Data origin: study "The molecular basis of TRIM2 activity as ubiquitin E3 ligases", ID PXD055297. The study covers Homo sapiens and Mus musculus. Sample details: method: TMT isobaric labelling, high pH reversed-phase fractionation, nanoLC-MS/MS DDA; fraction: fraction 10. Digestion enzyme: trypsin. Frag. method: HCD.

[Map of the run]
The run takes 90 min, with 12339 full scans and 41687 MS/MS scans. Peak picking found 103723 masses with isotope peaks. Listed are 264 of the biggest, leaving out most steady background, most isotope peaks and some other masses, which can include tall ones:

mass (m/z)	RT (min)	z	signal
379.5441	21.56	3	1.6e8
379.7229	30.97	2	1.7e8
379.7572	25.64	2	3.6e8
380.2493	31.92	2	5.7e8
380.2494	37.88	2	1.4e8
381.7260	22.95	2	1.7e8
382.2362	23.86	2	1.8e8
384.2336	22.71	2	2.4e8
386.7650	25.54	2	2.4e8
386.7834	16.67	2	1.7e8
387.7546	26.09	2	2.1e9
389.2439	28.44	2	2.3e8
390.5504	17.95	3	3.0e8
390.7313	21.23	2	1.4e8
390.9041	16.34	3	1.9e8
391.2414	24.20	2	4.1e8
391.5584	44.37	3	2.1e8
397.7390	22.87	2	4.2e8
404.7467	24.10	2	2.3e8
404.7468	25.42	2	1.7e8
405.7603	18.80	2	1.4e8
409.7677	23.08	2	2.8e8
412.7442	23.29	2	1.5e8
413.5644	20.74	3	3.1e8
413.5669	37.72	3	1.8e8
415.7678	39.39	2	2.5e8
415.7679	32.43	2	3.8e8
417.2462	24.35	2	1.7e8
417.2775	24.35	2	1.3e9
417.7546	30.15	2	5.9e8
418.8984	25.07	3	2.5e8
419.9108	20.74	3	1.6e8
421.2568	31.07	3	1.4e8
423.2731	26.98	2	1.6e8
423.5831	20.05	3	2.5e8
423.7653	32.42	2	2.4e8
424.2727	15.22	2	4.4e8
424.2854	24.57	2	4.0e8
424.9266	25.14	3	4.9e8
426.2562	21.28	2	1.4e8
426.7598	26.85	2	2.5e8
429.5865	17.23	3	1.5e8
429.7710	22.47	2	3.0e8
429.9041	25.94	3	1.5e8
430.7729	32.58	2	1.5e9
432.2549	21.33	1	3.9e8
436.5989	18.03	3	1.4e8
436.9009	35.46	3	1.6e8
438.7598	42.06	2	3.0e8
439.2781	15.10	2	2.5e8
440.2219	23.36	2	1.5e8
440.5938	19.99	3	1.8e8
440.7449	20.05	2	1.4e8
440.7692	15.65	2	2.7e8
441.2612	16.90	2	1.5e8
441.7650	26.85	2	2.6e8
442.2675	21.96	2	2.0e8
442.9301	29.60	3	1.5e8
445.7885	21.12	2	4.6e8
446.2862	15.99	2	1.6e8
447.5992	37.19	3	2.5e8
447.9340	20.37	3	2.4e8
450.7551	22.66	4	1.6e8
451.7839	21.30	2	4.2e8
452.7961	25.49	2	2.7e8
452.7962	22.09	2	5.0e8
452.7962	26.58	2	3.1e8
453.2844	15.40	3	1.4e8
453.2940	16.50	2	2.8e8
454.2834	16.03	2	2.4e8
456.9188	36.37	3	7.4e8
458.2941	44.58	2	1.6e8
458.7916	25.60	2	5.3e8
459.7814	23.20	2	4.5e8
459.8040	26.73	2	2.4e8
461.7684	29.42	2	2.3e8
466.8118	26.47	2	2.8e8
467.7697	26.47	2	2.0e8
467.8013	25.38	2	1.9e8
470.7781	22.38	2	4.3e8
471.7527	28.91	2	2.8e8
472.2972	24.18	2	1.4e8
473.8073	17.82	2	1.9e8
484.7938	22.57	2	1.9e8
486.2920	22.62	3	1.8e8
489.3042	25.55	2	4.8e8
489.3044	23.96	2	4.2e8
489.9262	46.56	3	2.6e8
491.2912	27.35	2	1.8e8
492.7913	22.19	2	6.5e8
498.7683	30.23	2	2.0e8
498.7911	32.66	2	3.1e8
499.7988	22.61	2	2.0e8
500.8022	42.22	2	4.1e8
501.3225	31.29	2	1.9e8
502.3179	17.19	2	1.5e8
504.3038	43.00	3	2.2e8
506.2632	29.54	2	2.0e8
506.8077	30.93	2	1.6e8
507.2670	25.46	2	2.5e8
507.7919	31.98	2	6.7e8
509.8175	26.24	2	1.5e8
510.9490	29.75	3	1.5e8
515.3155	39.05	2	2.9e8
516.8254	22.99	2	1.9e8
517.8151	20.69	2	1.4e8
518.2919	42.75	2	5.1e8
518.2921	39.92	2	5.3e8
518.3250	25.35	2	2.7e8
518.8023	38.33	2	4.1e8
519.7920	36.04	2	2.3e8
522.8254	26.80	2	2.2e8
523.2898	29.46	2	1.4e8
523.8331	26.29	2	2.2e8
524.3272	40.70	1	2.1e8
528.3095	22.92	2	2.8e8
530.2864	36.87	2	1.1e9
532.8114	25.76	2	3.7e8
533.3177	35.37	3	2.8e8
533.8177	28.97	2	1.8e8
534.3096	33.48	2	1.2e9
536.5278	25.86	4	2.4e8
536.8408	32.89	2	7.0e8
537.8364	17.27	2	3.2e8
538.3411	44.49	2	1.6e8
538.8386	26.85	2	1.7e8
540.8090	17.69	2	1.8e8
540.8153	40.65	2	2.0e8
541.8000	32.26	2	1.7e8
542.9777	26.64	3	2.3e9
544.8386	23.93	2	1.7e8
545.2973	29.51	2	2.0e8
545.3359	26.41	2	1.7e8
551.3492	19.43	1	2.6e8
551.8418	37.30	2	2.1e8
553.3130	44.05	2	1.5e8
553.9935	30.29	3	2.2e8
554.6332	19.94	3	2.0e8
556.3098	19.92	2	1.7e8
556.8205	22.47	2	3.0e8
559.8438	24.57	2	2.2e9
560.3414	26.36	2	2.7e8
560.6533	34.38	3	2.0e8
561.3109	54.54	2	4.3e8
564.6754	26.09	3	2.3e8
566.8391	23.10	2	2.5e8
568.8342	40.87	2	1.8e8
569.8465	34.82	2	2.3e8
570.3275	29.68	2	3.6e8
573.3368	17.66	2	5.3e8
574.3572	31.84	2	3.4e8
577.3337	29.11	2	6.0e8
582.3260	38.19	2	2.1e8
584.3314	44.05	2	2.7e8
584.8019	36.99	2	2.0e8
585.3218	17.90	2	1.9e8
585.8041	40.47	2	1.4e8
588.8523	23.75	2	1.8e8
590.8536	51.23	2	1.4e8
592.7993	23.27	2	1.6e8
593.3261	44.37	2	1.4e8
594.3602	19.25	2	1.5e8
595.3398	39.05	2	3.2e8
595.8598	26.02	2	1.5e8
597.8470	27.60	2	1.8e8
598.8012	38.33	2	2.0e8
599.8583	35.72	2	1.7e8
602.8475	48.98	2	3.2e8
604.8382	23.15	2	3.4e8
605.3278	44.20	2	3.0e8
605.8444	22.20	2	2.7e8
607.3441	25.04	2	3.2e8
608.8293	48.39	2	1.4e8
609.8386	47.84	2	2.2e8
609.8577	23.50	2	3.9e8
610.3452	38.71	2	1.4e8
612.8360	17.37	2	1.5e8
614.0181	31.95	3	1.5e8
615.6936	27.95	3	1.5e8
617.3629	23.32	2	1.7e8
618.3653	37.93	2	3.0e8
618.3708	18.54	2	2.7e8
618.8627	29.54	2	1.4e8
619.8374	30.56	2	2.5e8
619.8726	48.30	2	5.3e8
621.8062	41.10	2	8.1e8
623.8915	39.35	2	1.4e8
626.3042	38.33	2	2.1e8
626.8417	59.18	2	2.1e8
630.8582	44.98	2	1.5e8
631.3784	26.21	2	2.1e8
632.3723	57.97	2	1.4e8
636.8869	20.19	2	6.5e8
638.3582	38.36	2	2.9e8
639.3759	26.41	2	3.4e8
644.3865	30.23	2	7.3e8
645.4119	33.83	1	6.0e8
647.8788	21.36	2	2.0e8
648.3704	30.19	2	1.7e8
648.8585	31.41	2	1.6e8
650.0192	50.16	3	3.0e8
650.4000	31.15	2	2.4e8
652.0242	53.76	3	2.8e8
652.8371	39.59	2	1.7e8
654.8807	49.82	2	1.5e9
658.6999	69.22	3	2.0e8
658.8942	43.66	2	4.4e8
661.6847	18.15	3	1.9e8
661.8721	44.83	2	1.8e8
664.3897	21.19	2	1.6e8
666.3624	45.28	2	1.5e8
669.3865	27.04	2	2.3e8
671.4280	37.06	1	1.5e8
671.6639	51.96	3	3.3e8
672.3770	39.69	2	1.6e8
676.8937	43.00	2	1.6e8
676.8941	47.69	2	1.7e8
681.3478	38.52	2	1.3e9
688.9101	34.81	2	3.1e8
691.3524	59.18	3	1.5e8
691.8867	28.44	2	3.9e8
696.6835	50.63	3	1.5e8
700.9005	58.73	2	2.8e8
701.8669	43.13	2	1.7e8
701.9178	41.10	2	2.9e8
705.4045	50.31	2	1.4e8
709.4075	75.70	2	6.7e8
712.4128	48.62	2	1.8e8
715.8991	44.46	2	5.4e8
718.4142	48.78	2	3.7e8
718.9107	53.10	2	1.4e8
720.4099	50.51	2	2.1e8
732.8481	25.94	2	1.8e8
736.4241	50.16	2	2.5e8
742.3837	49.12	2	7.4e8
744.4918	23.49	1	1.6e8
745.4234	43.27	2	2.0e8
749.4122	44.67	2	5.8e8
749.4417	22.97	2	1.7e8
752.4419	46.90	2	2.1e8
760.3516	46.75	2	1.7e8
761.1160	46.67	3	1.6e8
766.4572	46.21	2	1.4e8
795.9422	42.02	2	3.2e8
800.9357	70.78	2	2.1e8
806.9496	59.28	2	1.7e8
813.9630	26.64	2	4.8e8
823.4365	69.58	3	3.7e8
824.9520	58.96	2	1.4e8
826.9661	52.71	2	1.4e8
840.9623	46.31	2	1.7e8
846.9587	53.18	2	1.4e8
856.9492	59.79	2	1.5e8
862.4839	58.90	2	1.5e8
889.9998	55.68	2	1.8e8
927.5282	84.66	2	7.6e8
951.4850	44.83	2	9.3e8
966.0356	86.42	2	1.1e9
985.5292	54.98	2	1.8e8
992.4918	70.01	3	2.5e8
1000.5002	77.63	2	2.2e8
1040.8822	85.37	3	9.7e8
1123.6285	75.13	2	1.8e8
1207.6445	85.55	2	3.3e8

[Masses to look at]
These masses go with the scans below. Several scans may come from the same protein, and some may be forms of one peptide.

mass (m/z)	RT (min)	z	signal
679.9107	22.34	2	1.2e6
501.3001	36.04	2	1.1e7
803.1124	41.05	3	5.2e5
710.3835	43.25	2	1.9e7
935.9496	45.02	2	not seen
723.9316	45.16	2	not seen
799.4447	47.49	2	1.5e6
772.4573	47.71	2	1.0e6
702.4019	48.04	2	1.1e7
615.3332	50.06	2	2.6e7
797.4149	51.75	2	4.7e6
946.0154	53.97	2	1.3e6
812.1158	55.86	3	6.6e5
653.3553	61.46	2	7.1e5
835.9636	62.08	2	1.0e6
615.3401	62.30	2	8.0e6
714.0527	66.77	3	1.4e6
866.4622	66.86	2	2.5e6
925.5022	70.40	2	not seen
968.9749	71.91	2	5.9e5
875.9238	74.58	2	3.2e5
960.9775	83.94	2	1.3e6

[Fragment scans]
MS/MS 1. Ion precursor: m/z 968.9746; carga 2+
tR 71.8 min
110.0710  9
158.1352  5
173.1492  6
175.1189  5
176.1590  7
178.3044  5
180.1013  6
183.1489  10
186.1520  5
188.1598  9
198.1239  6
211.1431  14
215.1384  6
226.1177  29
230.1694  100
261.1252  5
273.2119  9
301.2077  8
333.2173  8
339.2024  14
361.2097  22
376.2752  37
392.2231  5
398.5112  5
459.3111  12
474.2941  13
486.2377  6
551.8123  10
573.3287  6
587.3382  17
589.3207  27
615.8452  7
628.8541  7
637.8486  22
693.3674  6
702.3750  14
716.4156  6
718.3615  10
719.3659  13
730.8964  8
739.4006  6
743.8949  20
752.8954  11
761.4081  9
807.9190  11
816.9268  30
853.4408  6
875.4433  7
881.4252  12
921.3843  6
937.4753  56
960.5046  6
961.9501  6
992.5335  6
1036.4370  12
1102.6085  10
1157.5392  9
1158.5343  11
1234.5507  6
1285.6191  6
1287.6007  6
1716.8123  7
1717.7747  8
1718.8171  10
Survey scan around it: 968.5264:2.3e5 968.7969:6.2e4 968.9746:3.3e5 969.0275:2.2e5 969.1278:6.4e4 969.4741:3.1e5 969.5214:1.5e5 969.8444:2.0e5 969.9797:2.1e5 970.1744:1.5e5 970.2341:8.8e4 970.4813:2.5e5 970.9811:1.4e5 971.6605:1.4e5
Proposed sequence: (tmt)-MLDEYFEEQM(ox)K(tmt) (prob. 0.99)
Ions assigned:
230.17 whole tag
333.22 a1
361.21 b1
376.28 y1
459.31 y2-CH4SO
474.29 b2
589.32 b3
716.42 y4-CH4SO
718.36 b4
881.43 b5
1157.54 b7
1158.53 b7 M+1

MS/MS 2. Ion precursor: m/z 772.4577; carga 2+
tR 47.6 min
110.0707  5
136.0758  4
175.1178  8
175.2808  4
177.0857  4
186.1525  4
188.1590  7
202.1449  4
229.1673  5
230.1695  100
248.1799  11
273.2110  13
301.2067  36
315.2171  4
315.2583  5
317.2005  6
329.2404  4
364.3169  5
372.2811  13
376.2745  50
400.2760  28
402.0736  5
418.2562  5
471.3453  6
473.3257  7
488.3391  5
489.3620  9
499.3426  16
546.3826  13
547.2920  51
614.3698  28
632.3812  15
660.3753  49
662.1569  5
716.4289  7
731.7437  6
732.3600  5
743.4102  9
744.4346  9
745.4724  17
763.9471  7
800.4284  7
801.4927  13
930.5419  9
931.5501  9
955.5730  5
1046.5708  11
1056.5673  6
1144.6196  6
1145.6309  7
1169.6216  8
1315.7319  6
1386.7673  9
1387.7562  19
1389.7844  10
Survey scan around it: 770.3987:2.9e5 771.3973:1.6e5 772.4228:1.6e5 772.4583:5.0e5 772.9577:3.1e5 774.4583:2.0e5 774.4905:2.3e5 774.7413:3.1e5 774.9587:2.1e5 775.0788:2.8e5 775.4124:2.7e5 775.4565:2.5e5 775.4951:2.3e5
Proposed sequence: (tmt)-AVVDEGPTGIK(tmt) (prob. 0.99)
Ions assigned:
230.17 whole tag
273.21 a1
301.21 b1
372.28 a2
376.27 y1
400.28 b2
471.35 a3
489.36 y2
499.34 b3
546.38 y3
614.37 b4
743.41 b5
763.95 prec-NH3++
800.43 b6
801.49 y6
930.54 y7
931.55 y7 M+1
1144.62 y9
1145.63 y9 M+1

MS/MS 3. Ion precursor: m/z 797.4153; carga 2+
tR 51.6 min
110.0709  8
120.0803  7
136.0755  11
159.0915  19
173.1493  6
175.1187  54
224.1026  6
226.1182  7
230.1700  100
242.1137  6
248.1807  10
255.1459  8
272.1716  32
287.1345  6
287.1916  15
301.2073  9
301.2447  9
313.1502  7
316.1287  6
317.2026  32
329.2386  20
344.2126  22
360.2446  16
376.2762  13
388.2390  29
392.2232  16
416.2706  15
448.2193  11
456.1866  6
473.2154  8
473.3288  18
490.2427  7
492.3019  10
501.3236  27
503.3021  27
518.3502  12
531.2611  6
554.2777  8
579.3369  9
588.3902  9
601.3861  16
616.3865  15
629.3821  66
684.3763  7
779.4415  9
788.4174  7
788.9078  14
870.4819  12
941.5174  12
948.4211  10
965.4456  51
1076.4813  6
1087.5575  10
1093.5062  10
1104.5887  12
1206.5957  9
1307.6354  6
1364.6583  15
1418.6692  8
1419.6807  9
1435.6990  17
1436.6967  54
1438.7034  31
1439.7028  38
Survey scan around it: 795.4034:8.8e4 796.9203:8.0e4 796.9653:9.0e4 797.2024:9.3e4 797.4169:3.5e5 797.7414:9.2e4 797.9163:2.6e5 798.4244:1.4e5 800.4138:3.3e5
Proposed sequence: (tmt)-GTLQPGSAYWER (prob. 0.99)
Ions assigned:
136.08 Imm-Y
159.09 Imm-W
175.12 y1
224.10 internal PGS-H2O
230.17 whole tag
242.11 internal PGS
287.13 y2-NH3
287.19 b1
313.15 internal PGSA
360.24 a2
388.24 b2
473.22 y3-NH3
473.33 a3
490.24 y3
501.32 b3
601.39 a4
629.38 b4
788.91 prec-NH3++
870.48 b7
941.52 b8
948.42 y8-NH3
965.45 y8
1076.48 y9-NH3
1087.56 b9-NH3
1093.51 y9
1104.59 b9
1206.60 y10
1307.64 y11

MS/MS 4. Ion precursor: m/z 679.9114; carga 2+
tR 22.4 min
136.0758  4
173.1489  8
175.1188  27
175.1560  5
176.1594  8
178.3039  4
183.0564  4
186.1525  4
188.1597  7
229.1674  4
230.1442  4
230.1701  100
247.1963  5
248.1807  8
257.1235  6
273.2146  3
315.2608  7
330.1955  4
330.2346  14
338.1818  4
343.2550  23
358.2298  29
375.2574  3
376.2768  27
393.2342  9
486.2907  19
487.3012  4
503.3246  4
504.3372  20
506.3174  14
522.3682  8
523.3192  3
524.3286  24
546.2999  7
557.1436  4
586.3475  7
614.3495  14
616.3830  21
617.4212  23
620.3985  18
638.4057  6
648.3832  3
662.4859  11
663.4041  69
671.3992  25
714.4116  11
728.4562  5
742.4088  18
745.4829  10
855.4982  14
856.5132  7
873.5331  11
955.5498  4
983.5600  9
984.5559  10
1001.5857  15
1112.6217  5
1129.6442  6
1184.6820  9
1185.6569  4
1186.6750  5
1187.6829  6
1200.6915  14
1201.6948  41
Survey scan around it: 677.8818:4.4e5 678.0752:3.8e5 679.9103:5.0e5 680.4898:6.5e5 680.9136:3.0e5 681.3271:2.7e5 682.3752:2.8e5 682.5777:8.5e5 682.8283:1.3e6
Proposed sequence: (tmt)-QQQQLQK(tmt) (prob. 0.95)
Ions assigned:
230.17 whole tag
330.23 a1
358.23 b1
376.28 y1
486.29 b2
504.34 y2
586.35 a3
614.35 b3
617.42 y3
671.40 prec-NH3++
714.41 a4
728.46 y4-NH3
742.41 b4
745.48 y4
855.50 b5
856.51 y5-NH3
873.53 y5
983.56 b6
984.56 b6 M+1
1001.59 y6

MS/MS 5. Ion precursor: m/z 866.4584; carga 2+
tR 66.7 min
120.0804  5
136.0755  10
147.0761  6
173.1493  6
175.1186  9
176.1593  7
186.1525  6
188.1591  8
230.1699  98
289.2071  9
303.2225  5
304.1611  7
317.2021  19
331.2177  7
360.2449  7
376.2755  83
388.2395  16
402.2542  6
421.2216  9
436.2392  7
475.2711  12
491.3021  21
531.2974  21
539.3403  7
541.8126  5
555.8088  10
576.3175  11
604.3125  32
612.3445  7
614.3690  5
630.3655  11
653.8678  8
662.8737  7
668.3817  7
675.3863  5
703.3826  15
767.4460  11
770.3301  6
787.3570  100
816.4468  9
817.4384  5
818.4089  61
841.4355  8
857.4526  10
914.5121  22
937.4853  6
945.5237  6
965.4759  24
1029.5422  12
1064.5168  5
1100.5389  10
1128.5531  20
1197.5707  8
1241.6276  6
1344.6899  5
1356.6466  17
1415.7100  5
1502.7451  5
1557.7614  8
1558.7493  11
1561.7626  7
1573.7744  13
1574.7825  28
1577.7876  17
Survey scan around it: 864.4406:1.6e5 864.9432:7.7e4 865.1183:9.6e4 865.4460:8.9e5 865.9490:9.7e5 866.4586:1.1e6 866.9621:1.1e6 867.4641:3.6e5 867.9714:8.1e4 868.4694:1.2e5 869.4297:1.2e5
Proposed sequence: (tmt)-SASEVDFYIDK(tmt) (prob. 0.90)
Ions assigned:
120.08 Imm-F
136.08 Imm-Y
230.17 whole tag
289.21 a1
317.20 b1
360.24 a2
376.28 y1
388.24 b2
475.27 b3
491.30 y2
555.81 y7-H2O++
576.32 a4
604.31 b4
675.39 a5
703.38 b5
767.45 y4
818.41 b6
857.45 prec-H2O++
914.51 y5
937.49 a7
965.48 b7
1029.54 y6
1241.63 b9
1344.69 y9
1356.65 b10
1415.71 y10

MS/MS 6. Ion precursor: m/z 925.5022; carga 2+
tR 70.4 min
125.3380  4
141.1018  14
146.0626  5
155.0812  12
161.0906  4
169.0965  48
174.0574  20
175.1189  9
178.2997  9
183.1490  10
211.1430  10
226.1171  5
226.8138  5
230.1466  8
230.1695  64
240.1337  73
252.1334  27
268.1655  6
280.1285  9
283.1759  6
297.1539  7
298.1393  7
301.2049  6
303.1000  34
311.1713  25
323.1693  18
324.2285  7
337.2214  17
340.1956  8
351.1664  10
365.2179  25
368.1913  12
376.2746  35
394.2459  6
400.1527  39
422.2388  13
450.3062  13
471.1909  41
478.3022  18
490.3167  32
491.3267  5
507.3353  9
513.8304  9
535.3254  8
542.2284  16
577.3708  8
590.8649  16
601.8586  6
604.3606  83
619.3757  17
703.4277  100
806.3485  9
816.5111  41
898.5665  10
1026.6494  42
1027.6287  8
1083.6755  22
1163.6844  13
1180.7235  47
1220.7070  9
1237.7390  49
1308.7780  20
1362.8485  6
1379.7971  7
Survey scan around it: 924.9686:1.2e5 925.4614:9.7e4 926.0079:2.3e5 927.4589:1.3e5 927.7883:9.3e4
Proposed sequence: (ac)-MEPAAAGPGPLIVNNK(tmt) (prob. 0.99)
Ions assigned:
141.10 internal PA-CO
146.06 a1
155.08 internal GP
169.10 internal PA
174.06 b1
183.15 internal PL-CO
211.14 internal PL
226.12 internal AGP
230.17 whole tag
240.13 internal PAA
252.13 internal PGP
268.17 internal GPL
280.13 internal EPA-H2O
297.15 internal AAGP
298.14 internal EPA
303.10 b2
311.17 internal PAAA
324.23 internal PLI
365.22 internal PGPL
368.19 internal PAAAG
376.27 y1
400.15 b3
471.19 b4
478.30 internal PGPLI
490.32 y2
542.23 b5
577.37 internal PGPLIV
590.86 y9++
604.36 y3
619.38 y10++
703.43 y4
806.35 b9-H2O
816.51 y5
1026.65 y7
1083.68 y8
1180.72 y9
1220.71 y10-NH3
1237.74 y10
1308.78 y11

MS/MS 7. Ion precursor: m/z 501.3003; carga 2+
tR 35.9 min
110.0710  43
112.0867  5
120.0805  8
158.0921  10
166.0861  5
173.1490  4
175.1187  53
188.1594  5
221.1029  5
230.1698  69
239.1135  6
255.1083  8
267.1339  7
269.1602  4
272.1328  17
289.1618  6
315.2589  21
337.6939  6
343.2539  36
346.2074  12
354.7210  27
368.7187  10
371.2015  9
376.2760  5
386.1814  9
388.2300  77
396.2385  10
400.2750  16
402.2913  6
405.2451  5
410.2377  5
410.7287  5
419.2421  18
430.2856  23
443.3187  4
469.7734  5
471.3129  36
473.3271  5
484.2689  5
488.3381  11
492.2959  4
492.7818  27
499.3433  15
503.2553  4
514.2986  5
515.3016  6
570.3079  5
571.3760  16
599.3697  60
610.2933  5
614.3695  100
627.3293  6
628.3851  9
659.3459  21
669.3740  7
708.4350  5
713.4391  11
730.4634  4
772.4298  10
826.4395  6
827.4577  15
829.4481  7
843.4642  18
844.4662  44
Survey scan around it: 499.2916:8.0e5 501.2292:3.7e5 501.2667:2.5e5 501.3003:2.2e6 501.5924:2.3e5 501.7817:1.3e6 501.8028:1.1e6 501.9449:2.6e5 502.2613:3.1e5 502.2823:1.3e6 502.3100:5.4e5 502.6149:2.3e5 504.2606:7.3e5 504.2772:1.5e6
Proposed sequence: (tmt)-LGVDVNR (prob. 0.98)
Ions assigned:
112.09 Imm-R-NH3
158.09 y1-NH3
175.12 y1
230.17 whole tag
272.13 y2-NH3
289.16 y2
315.26 a1
343.25 b1
371.20 y3-NH3
388.23 y3
400.28 b2
492.30 prec-H2O++
492.78 prec-NH3++
499.34 b3
503.26 y4
614.37 b4
659.35 y6
713.44 b5

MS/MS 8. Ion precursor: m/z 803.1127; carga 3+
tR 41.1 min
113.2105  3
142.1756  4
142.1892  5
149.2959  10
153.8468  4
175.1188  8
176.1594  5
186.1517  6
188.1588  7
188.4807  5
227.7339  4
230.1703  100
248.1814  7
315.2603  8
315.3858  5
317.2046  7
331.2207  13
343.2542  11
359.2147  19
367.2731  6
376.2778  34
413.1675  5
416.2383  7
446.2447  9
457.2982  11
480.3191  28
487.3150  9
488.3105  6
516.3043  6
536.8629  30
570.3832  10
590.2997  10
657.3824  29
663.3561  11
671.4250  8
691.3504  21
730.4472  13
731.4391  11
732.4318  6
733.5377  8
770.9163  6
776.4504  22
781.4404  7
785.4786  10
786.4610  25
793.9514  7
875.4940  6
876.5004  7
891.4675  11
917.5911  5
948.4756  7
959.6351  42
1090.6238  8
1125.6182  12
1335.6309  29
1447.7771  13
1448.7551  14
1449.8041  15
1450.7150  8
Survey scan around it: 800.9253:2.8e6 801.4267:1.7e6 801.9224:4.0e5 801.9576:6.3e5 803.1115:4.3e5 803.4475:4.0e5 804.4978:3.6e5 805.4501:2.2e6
Proposed sequence: (tmt)-ESSGTLSGNTGDIPEK(tmt)K(tmt) (prob. 0.99)
Ions assigned:
230.17 whole tag
331.22 a1
359.21 b1
367.27 y2++
376.28 y1
446.24 b2
480.32 y4++
536.86 y5++
590.30 b4
663.36 a5
691.35 b5
733.54 y2
793.95 y11-NH3++
891.47 b7
959.64 y4
1335.63 b12

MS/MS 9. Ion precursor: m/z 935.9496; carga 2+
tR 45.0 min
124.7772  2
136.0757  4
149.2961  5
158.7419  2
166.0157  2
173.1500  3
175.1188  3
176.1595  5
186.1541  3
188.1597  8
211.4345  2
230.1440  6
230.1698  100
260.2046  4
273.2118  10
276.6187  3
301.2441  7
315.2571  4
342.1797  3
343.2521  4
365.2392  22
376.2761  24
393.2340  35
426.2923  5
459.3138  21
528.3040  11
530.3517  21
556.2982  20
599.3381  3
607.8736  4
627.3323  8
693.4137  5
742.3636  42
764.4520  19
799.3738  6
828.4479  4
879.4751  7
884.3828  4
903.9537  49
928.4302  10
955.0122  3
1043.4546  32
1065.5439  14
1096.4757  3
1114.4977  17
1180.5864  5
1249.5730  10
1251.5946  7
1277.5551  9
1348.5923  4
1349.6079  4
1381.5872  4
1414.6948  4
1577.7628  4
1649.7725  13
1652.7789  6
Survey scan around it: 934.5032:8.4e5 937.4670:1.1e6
Proposed sequence: (tmt)-YYADGEDAYAM(ox)K(tmt) (prob. 0.99)
Ions assigned:
136.08 Imm-Y
230.17 whole tag
365.24 a1
376.28 y1
393.23 b1
459.31 y2-CH4SO
528.30 a2
530.35 y3-CH4SO
556.30 b2
599.34 a3
627.33 b3
693.41 y4-CH4SO
742.36 b4
764.45 y5-CH4SO
828.45 y5
879.48 y6-CH4SO
903.95 prec-CH4SO++
928.43 b6
1043.45 b7
1065.54 y8-CH4SO
1096.48 b8-H2O
1114.50 b8
1277.56 b9
1348.59 b10

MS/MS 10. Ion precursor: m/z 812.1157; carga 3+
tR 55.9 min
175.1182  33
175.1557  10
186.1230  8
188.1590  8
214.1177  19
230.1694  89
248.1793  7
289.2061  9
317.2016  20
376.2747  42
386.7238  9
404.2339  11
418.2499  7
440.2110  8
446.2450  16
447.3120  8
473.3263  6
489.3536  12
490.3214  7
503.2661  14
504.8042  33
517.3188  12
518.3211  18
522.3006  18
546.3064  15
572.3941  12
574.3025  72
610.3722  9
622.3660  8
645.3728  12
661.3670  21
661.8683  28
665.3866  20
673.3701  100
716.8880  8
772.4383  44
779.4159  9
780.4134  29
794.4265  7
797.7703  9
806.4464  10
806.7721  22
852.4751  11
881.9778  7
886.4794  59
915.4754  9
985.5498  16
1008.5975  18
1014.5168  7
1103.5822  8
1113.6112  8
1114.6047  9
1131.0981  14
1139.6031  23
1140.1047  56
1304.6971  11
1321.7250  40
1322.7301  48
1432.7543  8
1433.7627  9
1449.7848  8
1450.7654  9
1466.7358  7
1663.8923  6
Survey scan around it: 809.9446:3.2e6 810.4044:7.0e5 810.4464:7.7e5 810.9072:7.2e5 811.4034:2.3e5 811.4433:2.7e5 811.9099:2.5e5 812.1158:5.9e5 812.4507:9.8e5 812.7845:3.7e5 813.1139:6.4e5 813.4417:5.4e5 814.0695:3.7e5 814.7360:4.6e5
Proposed sequence: (tmt)-SEGAVVNVQPTDK(tmt)EFTVR (prob. 0.99)
Ions assigned:
175.12 y1
186.12 internal VN-CO
214.12 internal VN
230.17 whole tag
289.21 a1
317.20 b1
418.25 a2
446.25 b2
503.27 b3
504.80 y6++
522.30 y4
546.31 a4
574.30 b4
645.37 a5
661.37 y9++
661.87 y9++ M+1
673.37 b5
716.89 y10-NH3++
772.44 b6
806.45 prec-NH3+++
886.48 b7
985.55 b8
1008.60 y6
1113.61 b9
1114.60 b9 M+1
1304.70 y9-NH3
1321.73 y9
1322.73 y9 M+1
1432.75 y10-NH3
1433.76 y10-NH3 M+1
1449.78 y10

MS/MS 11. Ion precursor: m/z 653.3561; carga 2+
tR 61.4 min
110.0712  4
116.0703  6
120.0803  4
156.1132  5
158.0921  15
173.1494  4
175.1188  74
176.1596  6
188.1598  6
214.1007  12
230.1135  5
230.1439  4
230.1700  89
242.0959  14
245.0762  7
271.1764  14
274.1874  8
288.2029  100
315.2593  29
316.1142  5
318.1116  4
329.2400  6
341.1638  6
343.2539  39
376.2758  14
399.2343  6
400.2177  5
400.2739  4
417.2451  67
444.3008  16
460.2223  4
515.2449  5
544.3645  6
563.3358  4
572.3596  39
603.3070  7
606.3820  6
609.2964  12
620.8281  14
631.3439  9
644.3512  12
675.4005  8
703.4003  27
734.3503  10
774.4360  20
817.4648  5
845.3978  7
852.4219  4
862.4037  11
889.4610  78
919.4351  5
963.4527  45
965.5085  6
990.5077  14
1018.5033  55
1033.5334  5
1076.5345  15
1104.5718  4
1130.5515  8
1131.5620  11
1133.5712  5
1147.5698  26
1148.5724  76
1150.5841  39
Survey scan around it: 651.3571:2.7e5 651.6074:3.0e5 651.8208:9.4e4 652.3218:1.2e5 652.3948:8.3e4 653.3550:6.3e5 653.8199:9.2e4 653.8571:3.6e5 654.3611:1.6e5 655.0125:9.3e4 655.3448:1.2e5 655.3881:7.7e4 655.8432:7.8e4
Proposed sequence: (tmt)-LTQMADELR (prob. 0.99)
Ions assigned:
158.09 y1-NH3
175.12 y1
230.11 internal TQ
230.17 whole tag
245.08 internal DE
271.18 y2-NH3
288.20 y2
315.26 a1
316.11 internal ADE
318.11 internal MAD
343.25 b1
399.23 y3-H2O
400.22 y3-NH3
417.25 y3
444.30 b2
515.24 y4-NH3
544.36 a3
572.36 b3
603.31 y5
644.35 prec-H2O++
675.40 a4
703.40 b4
734.35 y6
774.44 b5
862.40 y7
889.46 b6
963.45 y8
990.51 a7
1018.50 b7

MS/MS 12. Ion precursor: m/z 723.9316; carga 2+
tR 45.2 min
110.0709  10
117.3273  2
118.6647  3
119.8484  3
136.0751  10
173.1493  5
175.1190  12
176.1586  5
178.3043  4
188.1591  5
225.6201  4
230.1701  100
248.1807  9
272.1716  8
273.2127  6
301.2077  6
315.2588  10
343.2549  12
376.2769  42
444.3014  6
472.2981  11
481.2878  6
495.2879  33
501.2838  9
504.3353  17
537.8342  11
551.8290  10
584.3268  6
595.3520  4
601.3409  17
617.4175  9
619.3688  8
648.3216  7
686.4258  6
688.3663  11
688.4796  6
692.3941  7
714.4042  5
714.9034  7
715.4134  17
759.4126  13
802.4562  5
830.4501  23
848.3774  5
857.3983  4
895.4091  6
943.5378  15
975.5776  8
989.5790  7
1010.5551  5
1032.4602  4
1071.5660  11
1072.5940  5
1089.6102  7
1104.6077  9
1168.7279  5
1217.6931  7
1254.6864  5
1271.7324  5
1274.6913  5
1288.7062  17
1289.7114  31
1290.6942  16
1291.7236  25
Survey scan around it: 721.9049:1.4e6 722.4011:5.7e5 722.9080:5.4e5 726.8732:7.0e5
Proposed sequence: (tmt)-LEESAAIQK(tmt) (prob. 0.99)
Ions assigned:
230.17 whole tag
315.26 a1
343.25 b1
376.28 y1
444.30 a2
472.30 b2
504.34 y2
601.34 b3
617.42 y3
688.37 b4
715.41 prec-NH3++
759.41 b5
802.46 a6
830.45 b6
943.54 b7
975.58 y7
1104.61 y8

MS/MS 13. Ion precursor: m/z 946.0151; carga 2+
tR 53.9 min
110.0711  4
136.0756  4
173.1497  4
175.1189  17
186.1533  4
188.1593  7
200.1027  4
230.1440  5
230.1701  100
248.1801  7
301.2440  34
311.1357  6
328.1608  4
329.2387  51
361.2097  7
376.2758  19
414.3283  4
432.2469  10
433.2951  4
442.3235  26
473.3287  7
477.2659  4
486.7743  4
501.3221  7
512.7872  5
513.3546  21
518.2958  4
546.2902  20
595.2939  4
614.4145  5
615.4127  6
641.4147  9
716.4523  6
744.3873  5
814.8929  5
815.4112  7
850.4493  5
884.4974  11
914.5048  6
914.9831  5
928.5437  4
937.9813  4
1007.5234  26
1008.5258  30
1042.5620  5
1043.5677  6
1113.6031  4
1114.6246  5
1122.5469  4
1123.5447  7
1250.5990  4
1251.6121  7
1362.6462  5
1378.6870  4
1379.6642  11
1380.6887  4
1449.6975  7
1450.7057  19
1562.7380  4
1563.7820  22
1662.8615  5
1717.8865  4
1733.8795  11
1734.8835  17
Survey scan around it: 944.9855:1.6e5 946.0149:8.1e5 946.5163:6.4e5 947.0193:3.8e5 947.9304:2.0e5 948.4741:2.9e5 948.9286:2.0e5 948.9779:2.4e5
Proposed sequence: (tmt)-VLAQQDSAAAQQYIR (prob. 0.99)
Ions assigned:
136.08 Imm-Y
175.12 y1
230.17 whole tag
301.24 a1
328.16 internal AQQ
329.24 b1
414.33 a2
442.32 b2
513.35 b3
641.41 b4
884.50 b6
1007.52 y9
1008.53 y9 M+1
1042.56 b8
1043.57 b8 M+1
1113.60 b9
1122.55 y10
1250.60 y11
1378.69 y12
1449.70 y13

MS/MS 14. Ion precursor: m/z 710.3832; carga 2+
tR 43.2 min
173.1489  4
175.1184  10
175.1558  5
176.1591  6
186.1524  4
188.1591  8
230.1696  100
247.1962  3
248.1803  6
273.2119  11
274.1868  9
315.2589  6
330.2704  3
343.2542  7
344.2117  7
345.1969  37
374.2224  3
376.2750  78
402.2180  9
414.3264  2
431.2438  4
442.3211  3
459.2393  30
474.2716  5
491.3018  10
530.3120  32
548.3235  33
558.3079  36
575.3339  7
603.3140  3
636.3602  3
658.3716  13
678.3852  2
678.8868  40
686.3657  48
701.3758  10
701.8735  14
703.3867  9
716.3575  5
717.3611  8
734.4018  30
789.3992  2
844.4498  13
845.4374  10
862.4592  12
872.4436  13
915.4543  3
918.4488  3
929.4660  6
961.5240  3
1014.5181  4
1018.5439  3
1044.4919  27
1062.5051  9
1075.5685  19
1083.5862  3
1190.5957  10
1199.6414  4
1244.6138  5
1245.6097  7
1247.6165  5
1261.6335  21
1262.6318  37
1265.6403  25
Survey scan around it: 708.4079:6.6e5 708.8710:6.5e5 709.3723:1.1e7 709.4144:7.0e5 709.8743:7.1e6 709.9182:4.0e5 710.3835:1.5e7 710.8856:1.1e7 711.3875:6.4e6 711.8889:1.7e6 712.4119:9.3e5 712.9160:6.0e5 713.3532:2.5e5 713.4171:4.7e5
Proposed sequence: (tmt)-DGGVQWGDK(tmt) (prob. 0.99)
Ions assigned:
230.17 whole tag
345.20 b1
374.22 a2
376.28 y1
402.22 b2
431.24 a3
459.24 b3
474.27 y2-NH3
491.30 y2
530.31 y3-H2O
548.32 y3
558.31 b4
658.37 a5
686.37 b5
701.38 prec-H2O++
701.87 prec-NH3++
734.40 y4
844.45 y5-H2O
845.44 y5-NH3
862.46 y5
872.44 b6
929.47 b7
961.52 y6
1018.54 y7
1044.49 b8
1075.57 y8

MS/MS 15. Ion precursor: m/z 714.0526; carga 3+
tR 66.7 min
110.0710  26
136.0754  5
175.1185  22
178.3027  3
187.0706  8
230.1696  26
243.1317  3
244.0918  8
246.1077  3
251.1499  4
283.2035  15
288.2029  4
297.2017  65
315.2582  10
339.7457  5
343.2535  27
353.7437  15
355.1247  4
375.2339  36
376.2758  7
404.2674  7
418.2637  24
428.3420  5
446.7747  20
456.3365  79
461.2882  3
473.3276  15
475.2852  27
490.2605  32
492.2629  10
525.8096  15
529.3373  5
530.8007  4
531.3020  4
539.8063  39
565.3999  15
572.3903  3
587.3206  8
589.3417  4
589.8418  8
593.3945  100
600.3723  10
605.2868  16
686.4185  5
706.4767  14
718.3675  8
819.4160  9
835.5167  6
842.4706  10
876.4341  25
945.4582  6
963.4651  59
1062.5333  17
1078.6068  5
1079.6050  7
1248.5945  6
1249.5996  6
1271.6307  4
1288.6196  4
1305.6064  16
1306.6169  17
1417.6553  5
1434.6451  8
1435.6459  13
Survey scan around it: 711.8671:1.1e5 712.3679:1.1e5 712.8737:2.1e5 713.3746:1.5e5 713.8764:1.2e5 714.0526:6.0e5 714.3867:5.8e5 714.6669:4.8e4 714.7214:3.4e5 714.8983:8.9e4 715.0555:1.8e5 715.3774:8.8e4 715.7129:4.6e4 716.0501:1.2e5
Proposed sequence: (tmt)-ILHIEGGEVSGTIDDSIR (prob. 0.99)
Ions assigned:
110.07 Imm-H
175.12 y1
187.07 internal EG
230.17 whole tag
243.13 internal IE
244.09 internal EGG
246.11 internal SGT
251.15 internal LH
288.20 y2
297.20 b3++
315.26 a1
343.25 b1
353.74 b4++
375.23 y3
418.26 b5++
428.34 a2
446.77 b6++
456.34 b2
475.29 b7++
490.26 y4
530.80 b8-H2O++
531.30 b8-H2O++ M+1
539.81 b8++
565.40 a3
589.34 b9++
593.39 b3
605.29 y5
706.48 b4
718.37 y6
819.42 y7
835.52 b5
876.43 y8
945.46 y9-H2O
963.47 y9
1062.53 y10
1078.61 b8
1079.61 b8 M+1
1248.59 y12
1249.60 y12 M+1
1305.61 y13
1306.62 y13 M+1
1417.66 y14-NH3

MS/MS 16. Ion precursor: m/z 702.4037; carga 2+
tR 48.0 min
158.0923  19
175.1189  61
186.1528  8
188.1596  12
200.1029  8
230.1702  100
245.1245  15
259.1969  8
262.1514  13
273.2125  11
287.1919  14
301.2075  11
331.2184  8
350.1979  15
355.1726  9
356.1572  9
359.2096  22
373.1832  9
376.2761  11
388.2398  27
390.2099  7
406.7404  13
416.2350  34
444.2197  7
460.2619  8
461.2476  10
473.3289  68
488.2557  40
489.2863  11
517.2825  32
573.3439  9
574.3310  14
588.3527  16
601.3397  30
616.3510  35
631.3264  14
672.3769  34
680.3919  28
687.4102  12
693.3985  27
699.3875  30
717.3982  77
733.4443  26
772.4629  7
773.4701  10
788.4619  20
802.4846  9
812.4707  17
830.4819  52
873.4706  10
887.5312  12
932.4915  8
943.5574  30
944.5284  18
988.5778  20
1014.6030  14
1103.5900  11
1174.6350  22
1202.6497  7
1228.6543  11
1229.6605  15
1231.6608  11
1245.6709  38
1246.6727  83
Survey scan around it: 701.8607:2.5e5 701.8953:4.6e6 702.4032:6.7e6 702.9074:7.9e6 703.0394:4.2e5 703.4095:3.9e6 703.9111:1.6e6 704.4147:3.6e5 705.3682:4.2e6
Proposed sequence: (tmt)-GETVTILAQSR (prob. 0.99)
Ions assigned:
158.09 y1-NH3
175.12 y1
200.10 internal AQ
230.17 whole tag
245.12 y2-NH3
259.20 a1
262.15 y2
287.19 b1
373.18 y3-NH3
388.24 a2
390.21 y3
416.24 b2
444.22 y4-NH3
461.25 y4
489.29 a3
517.28 b3
574.33 y5
588.35 a4
616.35 b4
687.41 y6
693.40 prec-H2O++
699.39 b5-H2O
717.40 b5
788.46 y7
802.48 a6
812.47 b6-H2O
830.48 b6
887.53 y8
988.58 y9
1014.60 b8
Likely also present: (tmt)-EELAPYPK(tmt), charge 2, m/z 702.91; its peaks: y1 376.28, y2 473.33, b2 488.26, b3 601.34, b4 672.38, y4 733.44, b6 932.49

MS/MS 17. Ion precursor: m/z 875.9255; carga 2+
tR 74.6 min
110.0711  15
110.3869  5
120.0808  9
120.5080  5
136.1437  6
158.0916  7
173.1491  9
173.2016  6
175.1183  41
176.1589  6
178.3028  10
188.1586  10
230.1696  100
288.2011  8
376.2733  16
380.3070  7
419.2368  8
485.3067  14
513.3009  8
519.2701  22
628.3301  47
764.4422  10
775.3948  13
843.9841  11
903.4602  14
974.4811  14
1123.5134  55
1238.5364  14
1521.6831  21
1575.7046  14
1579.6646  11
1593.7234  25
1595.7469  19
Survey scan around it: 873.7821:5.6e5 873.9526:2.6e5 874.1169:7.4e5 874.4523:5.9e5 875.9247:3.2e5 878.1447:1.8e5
Proposed sequence: (tmt)-PWDFQAEEC(cam)ALR (prob. 0.99)
Ions assigned:
120.08 Imm-F
158.09 y1-NH3
175.12 y1
230.17 whole tag
288.20 y2
485.31 a2
513.30 b2
519.27 y4
628.33 b3
775.39 b4
903.46 b5
974.48 b6
1123.51 y9
1238.54 y10

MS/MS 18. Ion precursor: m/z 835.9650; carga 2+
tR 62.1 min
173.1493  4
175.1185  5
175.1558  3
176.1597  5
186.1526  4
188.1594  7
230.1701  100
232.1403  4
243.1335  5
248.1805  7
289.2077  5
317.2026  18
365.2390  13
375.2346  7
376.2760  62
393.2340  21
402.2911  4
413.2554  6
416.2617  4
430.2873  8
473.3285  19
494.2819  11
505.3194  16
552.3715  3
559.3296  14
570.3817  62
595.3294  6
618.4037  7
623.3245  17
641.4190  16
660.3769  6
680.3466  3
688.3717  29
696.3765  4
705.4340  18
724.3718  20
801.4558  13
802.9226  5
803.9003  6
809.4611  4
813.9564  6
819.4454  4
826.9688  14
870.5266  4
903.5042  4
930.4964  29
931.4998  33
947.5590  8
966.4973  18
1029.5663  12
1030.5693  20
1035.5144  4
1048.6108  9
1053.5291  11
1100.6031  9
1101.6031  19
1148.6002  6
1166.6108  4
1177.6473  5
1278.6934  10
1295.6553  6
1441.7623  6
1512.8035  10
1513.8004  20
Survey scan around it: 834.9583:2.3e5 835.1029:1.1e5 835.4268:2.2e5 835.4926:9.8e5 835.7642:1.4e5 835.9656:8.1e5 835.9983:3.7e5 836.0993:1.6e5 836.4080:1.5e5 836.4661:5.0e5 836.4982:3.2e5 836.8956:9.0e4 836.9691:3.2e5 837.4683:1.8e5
Proposed sequence: (tmt)-YTETLESIEK(tmt) (prob. 0.99)
Ions assigned:
230.17 whole tag
365.24 a1
376.28 y1
393.23 b1
494.28 b2
505.32 y2
595.33 a3
618.40 y3
623.32 b3
696.38 a4
705.43 y4
724.37 b4
819.45 b5-H2O
826.97 prec-H2O++
947.56 y6
966.50 b6
1035.51 b7-H2O
1048.61 y7
1053.53 b7
1148.60 b8-H2O
1166.61 b8
1177.65 y8
1278.69 y9
1295.66 b9

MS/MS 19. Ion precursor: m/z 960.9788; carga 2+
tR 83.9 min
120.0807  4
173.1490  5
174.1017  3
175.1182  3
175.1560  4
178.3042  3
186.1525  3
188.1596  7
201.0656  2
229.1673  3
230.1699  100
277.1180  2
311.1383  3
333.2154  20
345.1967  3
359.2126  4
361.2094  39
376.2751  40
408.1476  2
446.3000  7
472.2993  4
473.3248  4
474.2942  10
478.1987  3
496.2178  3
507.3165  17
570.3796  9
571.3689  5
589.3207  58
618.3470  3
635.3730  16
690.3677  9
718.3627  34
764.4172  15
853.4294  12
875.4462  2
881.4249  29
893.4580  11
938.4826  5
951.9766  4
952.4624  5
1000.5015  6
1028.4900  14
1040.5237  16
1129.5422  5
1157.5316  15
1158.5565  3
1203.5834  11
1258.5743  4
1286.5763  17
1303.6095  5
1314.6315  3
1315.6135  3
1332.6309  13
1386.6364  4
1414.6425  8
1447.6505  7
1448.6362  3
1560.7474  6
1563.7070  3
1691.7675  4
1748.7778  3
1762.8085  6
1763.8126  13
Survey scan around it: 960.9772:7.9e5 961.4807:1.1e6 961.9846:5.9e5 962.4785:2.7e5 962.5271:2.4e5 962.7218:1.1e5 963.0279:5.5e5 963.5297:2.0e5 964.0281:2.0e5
Relative to scan 1, the neutral mass is about 15.99 Da lighter. The peaks in common include scan 1's b1, b2, b3, b4, b5, b7 and y1.
Proposed sequence: (tmt)-MLDEYFEEQMK(tmt) (prob. 0.99)
Ions assigned:
120.08 Imm-F
230.17 whole tag
277.12 internal FE
311.14 internal YF
333.22 a1
361.21 b1
376.28 y1
446.30 a2
474.29 b2
507.32 y2
589.32 b3
618.35 y3-NH3
635.37 y3
690.37 a4
718.36 b4
764.42 y4
853.43 a5
875.45 y5-H2O
881.42 b5
893.46 y5
951.98 prec-H2O++
952.46 prec-NH3++
1000.50 a6
1028.49 b6
1040.52 y6
1129.54 a7
1157.53 b7
1203.58 y7
1286.58 b8
1314.63 y8-H2O
1315.61 y8-NH3
1332.63 y8
1386.64 a9
1414.64 b9
1447.65 y9
1560.75 y10

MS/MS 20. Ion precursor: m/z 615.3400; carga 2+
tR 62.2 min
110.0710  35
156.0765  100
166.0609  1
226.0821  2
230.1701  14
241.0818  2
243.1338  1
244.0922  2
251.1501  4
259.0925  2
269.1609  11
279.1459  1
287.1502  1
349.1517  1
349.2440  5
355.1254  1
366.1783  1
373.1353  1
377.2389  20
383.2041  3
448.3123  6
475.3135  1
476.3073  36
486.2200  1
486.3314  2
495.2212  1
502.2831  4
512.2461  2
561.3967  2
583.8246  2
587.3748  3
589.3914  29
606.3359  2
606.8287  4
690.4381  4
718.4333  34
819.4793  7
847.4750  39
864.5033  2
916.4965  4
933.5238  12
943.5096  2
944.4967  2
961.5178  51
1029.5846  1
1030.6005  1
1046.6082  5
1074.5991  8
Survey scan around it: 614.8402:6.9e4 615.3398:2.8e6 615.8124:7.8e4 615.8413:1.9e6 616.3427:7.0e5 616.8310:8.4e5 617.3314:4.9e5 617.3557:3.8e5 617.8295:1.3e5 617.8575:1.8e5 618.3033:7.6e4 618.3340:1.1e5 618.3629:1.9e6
Proposed sequence: (tmt)-FVIEENLH (prob. 0.99)
Ions assigned:
110.07 Imm-H
156.08 y1
226.08 internal EN-H2O
230.17 whole tag
241.08 internal EE-H2O
243.13 internal IE
244.09 internal EN
251.15 y2-H2O
259.09 internal EE
269.16 y2
349.24 a1
355.13 internal EEN-H2O
366.18 y3-NH3
373.14 internal EEN
377.24 b1
383.20 y3
448.31 a2
476.31 b2
486.22 internal IEEN
495.22 y4-NH3
512.25 y4
561.40 a3
589.39 b3
606.34 prec-H2O++
606.83 prec-NH3++
690.44 a4
718.43 b4
819.48 a5
847.48 b5
933.52 a6
943.51 b6-H2O
944.50 b6-NH3
961.52 b6
1046.61 a7
1074.60 b7

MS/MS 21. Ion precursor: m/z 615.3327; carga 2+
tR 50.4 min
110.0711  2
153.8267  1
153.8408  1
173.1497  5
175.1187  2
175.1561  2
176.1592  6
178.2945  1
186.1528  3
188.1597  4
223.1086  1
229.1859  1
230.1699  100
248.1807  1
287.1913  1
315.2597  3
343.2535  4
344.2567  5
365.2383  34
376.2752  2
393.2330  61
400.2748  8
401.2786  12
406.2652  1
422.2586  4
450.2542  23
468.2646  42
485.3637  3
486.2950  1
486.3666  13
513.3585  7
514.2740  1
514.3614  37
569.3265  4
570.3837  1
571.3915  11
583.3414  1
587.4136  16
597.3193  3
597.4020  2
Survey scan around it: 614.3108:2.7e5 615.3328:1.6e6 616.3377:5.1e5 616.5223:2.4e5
Proposed sequence: unassigned

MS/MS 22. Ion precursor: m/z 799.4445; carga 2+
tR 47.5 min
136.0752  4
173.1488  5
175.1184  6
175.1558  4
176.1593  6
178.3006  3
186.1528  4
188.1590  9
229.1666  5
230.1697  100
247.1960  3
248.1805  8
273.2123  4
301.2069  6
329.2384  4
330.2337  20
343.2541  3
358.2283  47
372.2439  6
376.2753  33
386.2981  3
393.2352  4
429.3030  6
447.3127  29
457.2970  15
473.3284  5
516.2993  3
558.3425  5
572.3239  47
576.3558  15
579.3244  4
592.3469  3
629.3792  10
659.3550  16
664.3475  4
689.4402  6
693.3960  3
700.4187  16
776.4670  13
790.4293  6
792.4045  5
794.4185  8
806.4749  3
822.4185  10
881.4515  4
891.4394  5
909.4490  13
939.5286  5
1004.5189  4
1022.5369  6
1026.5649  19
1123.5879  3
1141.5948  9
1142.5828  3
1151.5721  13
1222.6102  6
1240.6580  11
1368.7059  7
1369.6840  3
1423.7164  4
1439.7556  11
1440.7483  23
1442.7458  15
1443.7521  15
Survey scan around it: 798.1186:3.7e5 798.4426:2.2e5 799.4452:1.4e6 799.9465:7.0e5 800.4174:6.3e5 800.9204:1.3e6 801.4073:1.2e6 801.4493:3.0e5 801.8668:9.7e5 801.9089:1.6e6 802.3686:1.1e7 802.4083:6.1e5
Proposed sequence: (tmt)-QVDSYSLEAK(tmt) (prob. 0.99)
Ions assigned:
136.08 Imm-Y
230.17 whole tag
330.23 a1
358.23 b1
376.28 y1
429.30 a2
447.31 y2
457.30 b2
558.34 y3-H2O
572.32 b3
576.36 y3
659.36 b4
689.44 y4
776.47 y5
794.42 a5
822.42 b5
881.45 a6
891.44 b6-H2O
909.45 b6
939.53 y6
1004.52 b7-H2O
1022.54 b7
1026.56 y7
1123.59 y8-H2O
1141.59 y8
1151.57 b8
1222.61 b9
1240.66 y9

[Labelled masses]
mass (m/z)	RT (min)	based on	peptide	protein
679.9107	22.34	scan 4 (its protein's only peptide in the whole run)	(tmt)-QQQQLQK(tmt)	Mink1 (or a close relative) (rests on one peptide)
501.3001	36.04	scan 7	(tmt)-LGVDVNR	Strip1
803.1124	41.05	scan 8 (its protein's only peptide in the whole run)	(tmt)-ESSGTLSGNTGDIPEK(tmt)K(tmt)	Zmym5 (rests on one peptide)
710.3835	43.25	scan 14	(tmt)-DGGVQWGDK(tmt)	Igsf3
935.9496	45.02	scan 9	(tmt)-YYADGEDAYAM(ox)K(tmt)	Naa10 (or a close relative)
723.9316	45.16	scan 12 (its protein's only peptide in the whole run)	(tmt)-LEESAAIQK(tmt)	Abhd6 (rests on one peptide)
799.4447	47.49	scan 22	(tmt)-QVDSYSLEAK(tmt)	Eml1
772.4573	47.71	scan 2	(tmt)-AVVDEGPTGIK(tmt)	Slc16a3
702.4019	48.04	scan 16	(tmt)-GETVTILAQSR	Tjp2
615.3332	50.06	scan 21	not assigned	-
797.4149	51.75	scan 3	(tmt)-GTLQPGSAYWER	Igsf3
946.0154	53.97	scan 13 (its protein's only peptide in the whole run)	(tmt)-VLAQQDSAAAQQYIR	Tbc1d19 (rests on one peptide)
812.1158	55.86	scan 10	(tmt)-SEGAVVNVQPTDK(tmt)EFTVR	Igsf3
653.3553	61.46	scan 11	(tmt)-LTQMADELR	Naa10
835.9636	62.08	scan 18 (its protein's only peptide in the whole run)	(tmt)-YTETLESIEK(tmt)	Vav3 (rests on one peptide)
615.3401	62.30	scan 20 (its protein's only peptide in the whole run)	(tmt)-FVIEENLH	Ncbp1 (rests on one peptide)
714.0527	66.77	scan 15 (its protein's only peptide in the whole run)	(tmt)-ILHIEGGEVSGTIDDSIR	Gne (rests on one peptide)
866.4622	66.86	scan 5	(tmt)-SASEVDFYIDK(tmt)	Eif3l
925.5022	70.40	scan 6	(ac)-MEPAAAGPGPLIVNNK(tmt)	Strip1
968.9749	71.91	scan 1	(tmt)-MLDEYFEEQM(ox)K(tmt)	Ddx27
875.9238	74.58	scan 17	(tmt)-PWDFQAEEC(cam)ALR	Strip1
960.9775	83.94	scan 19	(tmt)-MLDEYFEEQMK(tmt)	Ddx27

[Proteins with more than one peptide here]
- Scans 3, 10 and 14: 3 peptides of Immunoglobulin superfamily member 3 (Igsf3, Q6ZQA6). These scans cover residues 267-284, 467-478 and 601-609 of its 1194 residues.
- Scans 6, 7 and 17: 3 peptides of Striatin-interacting protein 1 (Strip1, Q8C079). These scans cover residues 1-16, 563-569 and 761-772 of its 837 residues.
- Scans 9 and 11: 2 peptides of N-alpha-acetyltransferase 10 (Naa10, Q9QY36). These scans cover residues 137-148 and 151-159 of its 235 residues. 1 of the peptides could also come from a close relative.